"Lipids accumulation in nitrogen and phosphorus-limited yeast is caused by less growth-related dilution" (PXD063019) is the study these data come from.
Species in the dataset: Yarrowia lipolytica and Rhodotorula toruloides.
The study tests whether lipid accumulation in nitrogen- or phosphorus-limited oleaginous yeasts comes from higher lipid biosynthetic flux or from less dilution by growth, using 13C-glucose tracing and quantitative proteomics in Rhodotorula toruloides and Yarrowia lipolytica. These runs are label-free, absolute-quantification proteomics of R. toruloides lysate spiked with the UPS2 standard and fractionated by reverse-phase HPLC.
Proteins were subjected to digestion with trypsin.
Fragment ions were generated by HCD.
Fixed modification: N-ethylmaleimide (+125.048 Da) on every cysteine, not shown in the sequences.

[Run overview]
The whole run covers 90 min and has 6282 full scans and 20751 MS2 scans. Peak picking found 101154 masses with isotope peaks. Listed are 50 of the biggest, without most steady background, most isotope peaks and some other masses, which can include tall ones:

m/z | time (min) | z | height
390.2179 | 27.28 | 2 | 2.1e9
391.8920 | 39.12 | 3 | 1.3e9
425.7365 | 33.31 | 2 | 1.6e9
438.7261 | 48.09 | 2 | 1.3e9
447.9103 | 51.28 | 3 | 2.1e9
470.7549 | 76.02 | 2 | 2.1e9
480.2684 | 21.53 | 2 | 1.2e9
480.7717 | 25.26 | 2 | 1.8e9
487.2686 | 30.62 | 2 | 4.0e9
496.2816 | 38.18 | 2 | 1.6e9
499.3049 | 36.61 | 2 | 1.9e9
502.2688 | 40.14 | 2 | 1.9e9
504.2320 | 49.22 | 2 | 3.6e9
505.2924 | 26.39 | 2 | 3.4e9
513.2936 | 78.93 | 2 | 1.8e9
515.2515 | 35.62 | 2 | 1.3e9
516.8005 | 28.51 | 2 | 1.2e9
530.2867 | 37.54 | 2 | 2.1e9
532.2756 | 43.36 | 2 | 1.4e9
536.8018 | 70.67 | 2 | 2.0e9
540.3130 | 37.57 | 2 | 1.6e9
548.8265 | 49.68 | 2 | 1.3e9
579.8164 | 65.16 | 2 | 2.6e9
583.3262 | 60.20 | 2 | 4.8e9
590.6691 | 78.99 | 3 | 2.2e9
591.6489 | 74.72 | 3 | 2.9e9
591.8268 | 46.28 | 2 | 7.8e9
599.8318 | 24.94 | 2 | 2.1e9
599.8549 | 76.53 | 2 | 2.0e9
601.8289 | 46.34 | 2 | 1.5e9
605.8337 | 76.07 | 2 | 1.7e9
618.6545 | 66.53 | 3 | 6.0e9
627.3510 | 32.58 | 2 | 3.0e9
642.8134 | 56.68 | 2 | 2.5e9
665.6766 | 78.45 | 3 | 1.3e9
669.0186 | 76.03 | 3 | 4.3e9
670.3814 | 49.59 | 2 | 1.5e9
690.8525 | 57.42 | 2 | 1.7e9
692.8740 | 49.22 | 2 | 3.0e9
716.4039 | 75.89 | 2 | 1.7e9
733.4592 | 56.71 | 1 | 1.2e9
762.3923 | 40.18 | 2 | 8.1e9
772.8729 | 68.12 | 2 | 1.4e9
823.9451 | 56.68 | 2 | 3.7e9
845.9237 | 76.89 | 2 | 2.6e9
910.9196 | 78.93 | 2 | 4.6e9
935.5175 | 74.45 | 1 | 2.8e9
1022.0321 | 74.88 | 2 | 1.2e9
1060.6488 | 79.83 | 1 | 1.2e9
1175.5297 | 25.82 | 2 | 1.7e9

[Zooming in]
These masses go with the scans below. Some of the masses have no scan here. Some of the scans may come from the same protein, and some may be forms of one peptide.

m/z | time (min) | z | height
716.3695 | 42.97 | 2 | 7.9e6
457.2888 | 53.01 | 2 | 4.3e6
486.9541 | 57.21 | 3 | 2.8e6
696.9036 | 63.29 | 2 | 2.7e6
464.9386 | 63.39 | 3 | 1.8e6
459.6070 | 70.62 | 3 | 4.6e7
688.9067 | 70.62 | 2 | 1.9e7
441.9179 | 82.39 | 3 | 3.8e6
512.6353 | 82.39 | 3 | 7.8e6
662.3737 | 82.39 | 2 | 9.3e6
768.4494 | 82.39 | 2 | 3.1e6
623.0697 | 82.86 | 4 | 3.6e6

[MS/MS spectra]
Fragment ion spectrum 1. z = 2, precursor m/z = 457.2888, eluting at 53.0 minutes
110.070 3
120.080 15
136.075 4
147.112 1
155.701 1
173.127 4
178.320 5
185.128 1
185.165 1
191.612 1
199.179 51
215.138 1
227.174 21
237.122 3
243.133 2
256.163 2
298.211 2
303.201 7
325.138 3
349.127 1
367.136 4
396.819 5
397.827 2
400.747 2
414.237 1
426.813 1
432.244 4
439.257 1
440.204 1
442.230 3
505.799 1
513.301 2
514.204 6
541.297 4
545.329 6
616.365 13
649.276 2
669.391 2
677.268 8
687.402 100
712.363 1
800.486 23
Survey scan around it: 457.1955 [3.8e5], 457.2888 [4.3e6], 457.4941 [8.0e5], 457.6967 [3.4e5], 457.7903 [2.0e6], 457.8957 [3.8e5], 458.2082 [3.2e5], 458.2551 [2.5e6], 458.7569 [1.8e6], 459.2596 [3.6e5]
Fragment annotation:
  147.11 y1
  303.20 y3
  432.24 y4
  545.33 y5
  616.37 y6
  687.40 y7
  800.49 y8
  400.75 y8++
  227.17 b2
  298.21 b3
  414.24 y4-H2O
  669.39 y7-H2O
  199.18 a2
  185.13 int(LA)
  215.14 int(LE-CO)
  243.13 int(LE)
  256.16 int(LAA)
Suggested sequence: ILAALEGVK (likely) / LLAALEGVK (unlikely)
The I/L forms fit the peaks equally well.
Protein: U3 small nucleolar RNA-associated protein 10 (FGENESH: predicted gene_13.77, A0A0K3CT51)

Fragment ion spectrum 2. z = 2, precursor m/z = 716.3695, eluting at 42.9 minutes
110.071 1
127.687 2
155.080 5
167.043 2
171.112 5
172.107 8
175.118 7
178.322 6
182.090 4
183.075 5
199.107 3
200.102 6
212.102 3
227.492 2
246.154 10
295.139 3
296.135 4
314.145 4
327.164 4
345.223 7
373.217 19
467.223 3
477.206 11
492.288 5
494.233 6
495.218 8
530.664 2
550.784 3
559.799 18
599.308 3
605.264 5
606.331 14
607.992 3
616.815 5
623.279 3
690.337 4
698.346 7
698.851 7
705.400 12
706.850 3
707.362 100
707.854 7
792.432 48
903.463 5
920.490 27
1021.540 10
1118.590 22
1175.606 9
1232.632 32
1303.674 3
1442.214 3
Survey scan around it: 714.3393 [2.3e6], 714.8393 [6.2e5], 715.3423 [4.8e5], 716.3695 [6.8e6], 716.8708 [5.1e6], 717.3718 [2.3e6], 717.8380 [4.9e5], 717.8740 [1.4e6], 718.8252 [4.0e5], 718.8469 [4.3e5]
Fragment annotation:
  175.12 y1
  246.15 y2
  345.22 y3
  492.29 y4
  606.33 y5
  705.40 y6
  792.43 y7
  920.49 y8
  1021.54 y9
  1118.59 y10
  559.80 y10++
  1175.61 y11
  1232.63 y12
  616.82 y12++
  1303.67 y13
  200.10 b2
  314.15 b4
  903.46 y8-NH3
  182.09 b2-H2O
  183.08 b2-NH3
  296.14 b4-H2O
  494.23 b6-H2O
  495.22 b6-NH3
  623.28 b7-NH3
  172.11 a2
  707.36 precursor-H2O++
  707.85 precursor-NH3++
  155.08 int(GP)
  171.11 int(VA)
  199.11 int(PT)
  212.10 int(GGP)
  327.16 int(PTQ)
Suggested sequence: QAGGPTQSVNFVAR (confident)
Protein: IPT/TIG domain-containing protein (FGENESH: predicted gene_11.227, A0A0K3CN29)

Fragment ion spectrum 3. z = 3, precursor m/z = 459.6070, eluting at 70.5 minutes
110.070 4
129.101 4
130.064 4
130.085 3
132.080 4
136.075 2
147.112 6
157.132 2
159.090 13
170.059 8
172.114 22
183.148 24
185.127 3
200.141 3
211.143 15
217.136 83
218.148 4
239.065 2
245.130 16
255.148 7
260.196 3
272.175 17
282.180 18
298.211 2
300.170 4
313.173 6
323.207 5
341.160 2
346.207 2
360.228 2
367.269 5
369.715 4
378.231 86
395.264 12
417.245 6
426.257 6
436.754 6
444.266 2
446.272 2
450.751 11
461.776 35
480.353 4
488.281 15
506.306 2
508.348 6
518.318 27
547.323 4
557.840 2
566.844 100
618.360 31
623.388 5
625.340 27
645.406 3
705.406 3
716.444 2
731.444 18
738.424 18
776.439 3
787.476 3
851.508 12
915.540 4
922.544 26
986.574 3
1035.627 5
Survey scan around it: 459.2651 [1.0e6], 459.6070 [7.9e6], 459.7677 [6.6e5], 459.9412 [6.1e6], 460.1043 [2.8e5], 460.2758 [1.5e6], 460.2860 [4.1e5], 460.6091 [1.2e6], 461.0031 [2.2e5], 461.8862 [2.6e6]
Fragment annotation:
  147.11 y1
  218.15 y2
  346.21 y3
  417.25 y4
  488.28 y5
  625.34 y6
  313.17 y6++
  738.42 y7
  369.72 y7++
  851.51 y8
  426.26 y8++
  922.54 y9
  461.78 y9++
  1035.63 y10
  518.32 y10++
  566.84 y11++
  378.23 y11+++
  623.39 y12++
  245.13 b2
  129.10 y1-H2O
  130.09 y1-NH3
  217.14 a2
  157.13 int(LA-CO)
  183.15 int(LP-CO)
  185.13 int(LA)
  211.14 int(LP)
  282.18 int(PLA)
  298.21 int(LAL)
  395.26 int(LPLA)
  508.35 int(PLALL)
  645.41 int(PLALLH)
  110.07 imm(H)
Suggested sequence: MLPLALLHAAQAK (confident)
Protein: LSM complex subunit LSM4 (LSM4, A0A061AND8)

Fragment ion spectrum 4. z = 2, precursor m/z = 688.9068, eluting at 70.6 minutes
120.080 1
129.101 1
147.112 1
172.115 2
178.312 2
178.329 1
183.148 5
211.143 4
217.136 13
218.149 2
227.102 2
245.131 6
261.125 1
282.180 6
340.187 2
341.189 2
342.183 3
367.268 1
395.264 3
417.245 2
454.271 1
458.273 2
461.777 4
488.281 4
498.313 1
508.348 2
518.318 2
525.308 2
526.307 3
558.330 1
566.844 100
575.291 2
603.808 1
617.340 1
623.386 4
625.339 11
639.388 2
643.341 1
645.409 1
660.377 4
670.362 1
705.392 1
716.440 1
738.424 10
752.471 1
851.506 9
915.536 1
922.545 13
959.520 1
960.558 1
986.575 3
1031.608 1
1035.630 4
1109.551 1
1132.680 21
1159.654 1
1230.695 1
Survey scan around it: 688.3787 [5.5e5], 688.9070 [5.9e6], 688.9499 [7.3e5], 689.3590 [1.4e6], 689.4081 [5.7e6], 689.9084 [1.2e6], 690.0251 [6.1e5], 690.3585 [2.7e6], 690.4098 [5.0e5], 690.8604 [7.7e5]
Same neutral mass as scan 3, at another charge and at about the same time. Shared peaks include scan 3's y7, y8, y9, y9++, y10, y10++, y11++ and y12++.
Fragment annotation:
  147.11 y1
  218.15 y2
  417.25 y4
  488.28 y5
  625.34 y6
  738.42 y7
  851.51 y8
  922.55 y9
  461.78 y9++
  1035.63 y10
  518.32 y10++
  1132.68 y11
  566.84 y11++
  623.39 y12++
  245.13 b2
  342.18 b3
  526.31 b5
  639.39 b6
  752.47 b7
  960.56 b9
  1031.61 b10
  1159.65 b11
  1230.70 b12
  129.10 y1-H2O
  558.33 y11-NH3++
  217.14 a2
  183.15 int(LP-CO)
  211.14 int(LP)
  282.18 int(PLA)
  395.26 int(LPLA)
  508.35 int(PLALL)
  645.41 int(PLALLH)
Suggested sequence: MLPLALLHAAQAK (confident)
Protein: LSM complex subunit LSM4 (LSM4, A0A061AND8)

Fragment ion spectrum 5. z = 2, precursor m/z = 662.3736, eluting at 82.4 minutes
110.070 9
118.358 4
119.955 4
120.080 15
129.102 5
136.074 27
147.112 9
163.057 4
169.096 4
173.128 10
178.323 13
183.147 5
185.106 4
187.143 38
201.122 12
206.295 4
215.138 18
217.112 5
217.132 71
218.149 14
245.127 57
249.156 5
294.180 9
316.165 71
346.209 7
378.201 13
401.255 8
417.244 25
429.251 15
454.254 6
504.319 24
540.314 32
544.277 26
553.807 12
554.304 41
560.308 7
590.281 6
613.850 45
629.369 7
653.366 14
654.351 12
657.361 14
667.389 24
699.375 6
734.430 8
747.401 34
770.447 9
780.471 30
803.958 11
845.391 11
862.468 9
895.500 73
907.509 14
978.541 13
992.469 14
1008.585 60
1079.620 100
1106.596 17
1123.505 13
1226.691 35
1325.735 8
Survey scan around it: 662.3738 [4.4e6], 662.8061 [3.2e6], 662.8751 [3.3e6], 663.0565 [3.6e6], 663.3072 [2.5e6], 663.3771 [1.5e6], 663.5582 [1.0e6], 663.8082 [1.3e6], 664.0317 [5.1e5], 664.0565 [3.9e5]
Fragment annotation:
  147.11 y1
  218.15 y2
  346.21 y3
  417.24 y4
  554.30 y5
  667.39 y6
  780.47 y7
  895.50 y8
  1008.59 y9
  1079.62 y10
  540.31 y10++
  1226.69 y11
  613.85 y11++
  245.13 b2
  316.17 b3
  429.25 b4
  544.28 b5
  657.36 b6
  770.45 b7
  907.51 b8
  454.25 b8++
  978.54 b9
  1106.60 b10
  553.81 b10++
  129.10 y1-H2O
  201.12 y2-NH3
  217.13 a2
  401.26 a4
  629.37 a6
  653.37 precursor-H2O++
  110.07 imm(H)
  120.08 imm(F)
Suggested sequence: PFALDLLHAQAK (confident)
Protein: U3 small nucleolar RNA-associated protein 10 (FGENESH: predicted gene_13.77, A0A0K3CT51)

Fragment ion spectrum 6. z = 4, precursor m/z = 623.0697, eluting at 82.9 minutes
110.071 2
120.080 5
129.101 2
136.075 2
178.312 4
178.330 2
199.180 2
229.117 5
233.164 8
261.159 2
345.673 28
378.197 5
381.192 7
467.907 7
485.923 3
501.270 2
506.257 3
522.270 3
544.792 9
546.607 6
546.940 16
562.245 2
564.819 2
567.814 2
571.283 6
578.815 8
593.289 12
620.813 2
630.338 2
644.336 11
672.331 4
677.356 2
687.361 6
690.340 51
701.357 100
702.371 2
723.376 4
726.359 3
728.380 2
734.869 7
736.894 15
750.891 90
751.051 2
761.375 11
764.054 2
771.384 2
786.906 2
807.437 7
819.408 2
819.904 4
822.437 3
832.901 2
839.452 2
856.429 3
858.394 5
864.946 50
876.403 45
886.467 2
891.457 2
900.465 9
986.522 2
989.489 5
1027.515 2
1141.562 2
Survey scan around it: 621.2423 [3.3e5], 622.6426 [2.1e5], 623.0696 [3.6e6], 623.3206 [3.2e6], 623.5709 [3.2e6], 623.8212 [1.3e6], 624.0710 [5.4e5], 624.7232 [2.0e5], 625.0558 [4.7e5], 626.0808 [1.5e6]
Fragment annotation:
  378.20 y4
  506.26 y5
  593.29 y6
  690.34 y7
  345.67 y7++
  761.38 y8
  381.19 y8++
  876.40 y9
  989.49 y10
  261.16 b2
  839.45 b7
  986.52 b8
  522.27 b9++
  578.82 b10++
  644.34 b11++
  701.36 b12++
  467.91 b12+++
  750.89 b13++
  807.44 b14++
  864.95 b15++
  900.47 b16++
  129.10 y1-H2O
  672.33 y7-H2O
  858.39 y9-H2O
  856.43 b15-NH3++
  891.46 b16-H2O++
  233.16 a2
  229.12 int(DL)
  110.07 imm(H)
  120.08 imm(F)
Suggested sequence: FIGDLRHFGLMNVLDAPSQGSSK (confident)
Protein: Ammonium transporter (FGENESH: predicted gene_3.160, A0A0K3CAG0)

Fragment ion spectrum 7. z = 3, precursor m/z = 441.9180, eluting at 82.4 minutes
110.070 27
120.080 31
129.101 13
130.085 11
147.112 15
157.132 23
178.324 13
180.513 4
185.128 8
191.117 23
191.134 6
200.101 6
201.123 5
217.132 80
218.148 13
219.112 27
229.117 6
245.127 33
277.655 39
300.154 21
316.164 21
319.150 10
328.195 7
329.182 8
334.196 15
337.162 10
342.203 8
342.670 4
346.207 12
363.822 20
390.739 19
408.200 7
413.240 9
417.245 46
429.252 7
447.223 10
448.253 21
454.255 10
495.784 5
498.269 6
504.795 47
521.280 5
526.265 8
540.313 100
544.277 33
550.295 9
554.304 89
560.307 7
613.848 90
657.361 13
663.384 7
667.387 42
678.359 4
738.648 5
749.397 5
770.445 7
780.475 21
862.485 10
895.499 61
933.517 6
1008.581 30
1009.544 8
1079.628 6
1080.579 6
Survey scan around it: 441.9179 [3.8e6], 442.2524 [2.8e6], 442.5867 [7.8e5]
The same neutral mass as scan 5, at another charge and at about the same time. The peaks in common include that scan's y5, y6, y7, y8, y9, y10, y10++ and y11++.
Fragment annotation:
  147.11 y1
  218.15 y2
  346.21 y3
  417.25 y4
  554.30 y5
  277.66 y5++
  667.39 y6
  334.20 y6++
  780.48 y7
  390.74 y7++
  895.50 y8
  448.25 y8++
  1008.58 y9
  504.80 y9++
  1079.63 y10
  540.31 y10++
  613.85 y11++
  245.13 b2
  316.16 b3
  429.25 b4
  544.28 b5
  657.36 b6
  770.45 b7
  454.26 b8++
  129.10 y1-H2O
  130.09 y1-NH3
  201.12 y2-NH3
  328.20 y3-H2O
  329.18 y3-NH3
  495.78 y9-H2O++
  526.27 b5-H2O
  217.13 a2
  157.13 int(AL-CO)
  185.13 int(AL)
  191.12 int(FA-CO)
  200.10 int(AQ)
  219.11 int(FA)
  229.12 int(LD)
  300.15 int(ALD)
  337.16 int(HAQ)
  342.20 int(LDL)
  408.20 int(HAQA)
  413.24 int(ALDL)
  447.22 int(FALD)
  110.07 imm(H)
  120.08 imm(F)
Suggested sequence: PFALDLLHAQAK (confident)
Protein: U3 small nucleolar RNA-associated protein 10 (FGENESH: predicted gene_13.77, A0A0K3CT51)

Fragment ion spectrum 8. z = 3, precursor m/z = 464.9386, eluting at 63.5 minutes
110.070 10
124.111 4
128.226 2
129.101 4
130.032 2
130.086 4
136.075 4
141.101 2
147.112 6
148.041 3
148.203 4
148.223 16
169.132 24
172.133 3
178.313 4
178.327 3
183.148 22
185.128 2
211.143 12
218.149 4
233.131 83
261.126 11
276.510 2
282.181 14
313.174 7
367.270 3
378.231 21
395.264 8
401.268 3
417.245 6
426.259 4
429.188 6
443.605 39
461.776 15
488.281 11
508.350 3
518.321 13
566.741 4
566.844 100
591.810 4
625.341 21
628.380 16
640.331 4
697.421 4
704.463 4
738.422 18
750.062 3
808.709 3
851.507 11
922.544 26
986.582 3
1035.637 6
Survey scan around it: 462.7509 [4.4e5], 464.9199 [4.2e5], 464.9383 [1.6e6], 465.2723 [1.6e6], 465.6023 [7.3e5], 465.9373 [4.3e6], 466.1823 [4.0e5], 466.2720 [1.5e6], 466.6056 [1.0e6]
Against scan 3, the neutral mass is about 15.99 Da heavier. Recurring here: scan 3's y8, y8++, y9, y9++, y10, y10++, y11++ and y11+++. Shifted by that mass: that scan's b2 to 261.13.
Fragment annotation:
  147.11 y1
  218.15 y2
  417.25 y4
  488.28 y5
  625.34 y6
  313.17 y6++
  738.42 y7
  851.51 y8
  426.26 y8++
  922.54 y9
  461.78 y9++
  1035.64 y10
  518.32 y10++
  566.84 y11++
  378.23 y11+++
  261.13 b2
  129.10 y1-H2O
  130.09 y1-NH3
  704.46 b7-CH4SO
  233.13 a2
  443.61 precursor-CH4SO+++
  183.15 int(LP-CO)
  185.13 int(LA)
  211.14 int(LP)
  282.18 int(PLA)
  395.26 int(LPLA)
  508.35 int(PLALL)
  110.07 imm(H)
Suggested sequence: M[Oxidation]LPLALLHAAQAK (confident)
Protein: LSM complex subunit LSM4 (LSM4, A0A061AND8)

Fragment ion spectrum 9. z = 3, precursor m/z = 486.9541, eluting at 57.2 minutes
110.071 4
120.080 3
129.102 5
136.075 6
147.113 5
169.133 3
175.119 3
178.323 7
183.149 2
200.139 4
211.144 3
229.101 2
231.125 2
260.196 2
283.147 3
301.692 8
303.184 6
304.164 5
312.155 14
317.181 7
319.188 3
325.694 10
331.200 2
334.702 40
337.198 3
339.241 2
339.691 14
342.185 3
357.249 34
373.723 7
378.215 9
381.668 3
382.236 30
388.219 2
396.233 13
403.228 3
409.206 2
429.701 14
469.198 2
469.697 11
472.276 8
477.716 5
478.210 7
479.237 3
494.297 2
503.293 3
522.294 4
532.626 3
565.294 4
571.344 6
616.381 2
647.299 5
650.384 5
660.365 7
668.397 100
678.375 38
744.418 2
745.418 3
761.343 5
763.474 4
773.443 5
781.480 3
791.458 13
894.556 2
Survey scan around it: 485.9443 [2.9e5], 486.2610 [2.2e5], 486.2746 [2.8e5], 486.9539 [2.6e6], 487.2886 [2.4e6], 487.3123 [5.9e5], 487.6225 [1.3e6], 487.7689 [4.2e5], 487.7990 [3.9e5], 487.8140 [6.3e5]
Fragment annotation:
  147.11 y1
  260.20 y2
  357.25 y3
  472.28 y4
  571.34 y5
  668.40 y6
  334.70 y6++
  781.48 y7
  200.14 b2
  337.20 b3
  565.29 b5
  283.15 b5++
  678.38 b6
  339.69 b6++
  791.46 b7
  396.23 b7++
  494.30 b9++
  129.10 y1-H2O
  339.24 y3-H2O
  650.38 y6-H2O
  325.69 y6-H2O++
  763.47 y7-H2O
  382.24 y7-H2O++
  319.19 b3-H2O
  660.37 b6-H2O
  773.44 b7-H2O
  183.15 int(IP-CO)
  211.14 int(IP)
  229.10 int(PM)
  312.16 int(PVD)
  342.19 int(PML)
  409.21 int(PVDP)
  522.29 int(PVDPL)
  110.07 imm(H)
Suggested sequence: AKHPMLIPVDPLK (confident)
Protein: a variant or close relative of Adenylosuccinate lyase (Rt10032_c02g0705, A0A511K8K4)

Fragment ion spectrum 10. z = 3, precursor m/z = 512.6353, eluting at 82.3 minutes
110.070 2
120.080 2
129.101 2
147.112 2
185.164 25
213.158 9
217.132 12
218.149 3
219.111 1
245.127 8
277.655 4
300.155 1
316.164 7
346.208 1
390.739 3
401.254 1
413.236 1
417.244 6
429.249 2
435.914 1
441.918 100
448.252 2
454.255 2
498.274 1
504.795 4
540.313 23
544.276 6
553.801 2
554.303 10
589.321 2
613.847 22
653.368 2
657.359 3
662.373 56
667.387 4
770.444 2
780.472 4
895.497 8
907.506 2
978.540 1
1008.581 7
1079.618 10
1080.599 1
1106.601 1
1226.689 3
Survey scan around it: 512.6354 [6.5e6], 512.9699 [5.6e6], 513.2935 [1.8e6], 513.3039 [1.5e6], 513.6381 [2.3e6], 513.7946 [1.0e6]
Compared with scan 5, this peptide measures about 212.15 Da heavier. The two peak together, so the shorter may have broken off the longer in the ion source. The peaks in common include scan 5's y6, y7, y8, y9, y10, y10++, y11 and y11++.
Fragment annotation:
  147.11 y1
  218.15 y2
  346.21 y3
  417.24 y4
  554.30 y5
  277.66 y5++
  667.39 y6
  780.47 y7
  390.74 y7++
  895.50 y8
  448.25 y8++
  1008.58 y9
  504.80 y9++
  1079.62 y10
  540.31 y10++
  1226.69 y11
  613.85 y11++
  662.37 y12++
  441.92 y12+++
  213.16 b2
  129.10 y1-H2O
  653.37 y12-H2O++
  185.16 a2
  217.13 int(PF-CO)
  219.11 int(FA)
  245.13 int(PF)
  300.16 int(ALD)
  316.16 int(PFA)
  413.24 int(ALDL)
  429.25 int(PFAL)
  544.28 int(PFALD)
  657.36 int(PFALDL)
  110.07 imm(H)
  120.08 imm(F)
Suggested sequence: LVPFALDLLHAQAK (confident)
Protein: U3 small nucleolar RNA-associated protein 10 (FGENESH: predicted gene_13.77, A0A0K3CT51)

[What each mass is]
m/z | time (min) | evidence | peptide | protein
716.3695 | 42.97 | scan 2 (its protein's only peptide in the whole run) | QAGGPTQSVNFVAR | IPT/TIG domain-containing protein (A0A0K3CN29) (rests on one peptide)
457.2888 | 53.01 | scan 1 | ILAALEGVK (I or L uncertain) | U3 small nucleolar RNA-associated protein 10 (A0A0K3CT51)
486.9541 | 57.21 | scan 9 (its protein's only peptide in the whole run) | AKHPMLIPVDPLK | a variant or close relative of Adenylosuccinate lyase (A0A511K8K4) (rests on one peptide)
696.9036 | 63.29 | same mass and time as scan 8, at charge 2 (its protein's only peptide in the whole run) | M[Oxidation]LPLALLHAAQAK | LSM4 (rests on one peptide)
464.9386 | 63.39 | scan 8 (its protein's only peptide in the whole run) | M[Oxidation]LPLALLHAAQAK | LSM4 (rests on one peptide)
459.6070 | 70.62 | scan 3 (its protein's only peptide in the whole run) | MLPLALLHAAQAK | LSM4 (rests on one peptide)
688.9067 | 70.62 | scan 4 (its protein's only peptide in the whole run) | MLPLALLHAAQAK | LSM4 (rests on one peptide)
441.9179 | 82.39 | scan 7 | PFALDLLHAQAK | U3 small nucleolar RNA-associated protein 10 (A0A0K3CT51)
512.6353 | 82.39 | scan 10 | LVPFALDLLHAQAK | U3 small nucleolar RNA-associated protein 10 (A0A0K3CT51)
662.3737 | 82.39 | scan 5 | PFALDLLHAQAK | U3 small nucleolar RNA-associated protein 10 (A0A0K3CT51)
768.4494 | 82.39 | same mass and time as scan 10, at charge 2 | LVPFALDLLHAQAK | U3 small nucleolar RNA-associated protein 10 (A0A0K3CT51)
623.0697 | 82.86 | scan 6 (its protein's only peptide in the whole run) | FIGDLRHFGLMNVLDAPSQGSSK | Ammonium transporter (A0A0K3CAG0) (rests on one peptide)

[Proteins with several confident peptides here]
- Scans 1, 5, 7 and 10: 3 peptides of U3 small nucleolar RNA-associated protein 10 (FGENESH: predicted gene_13.77, A0A0K3CT51). These scans cover residues 1044-1052 and 1707-1720 of its 2114 residues.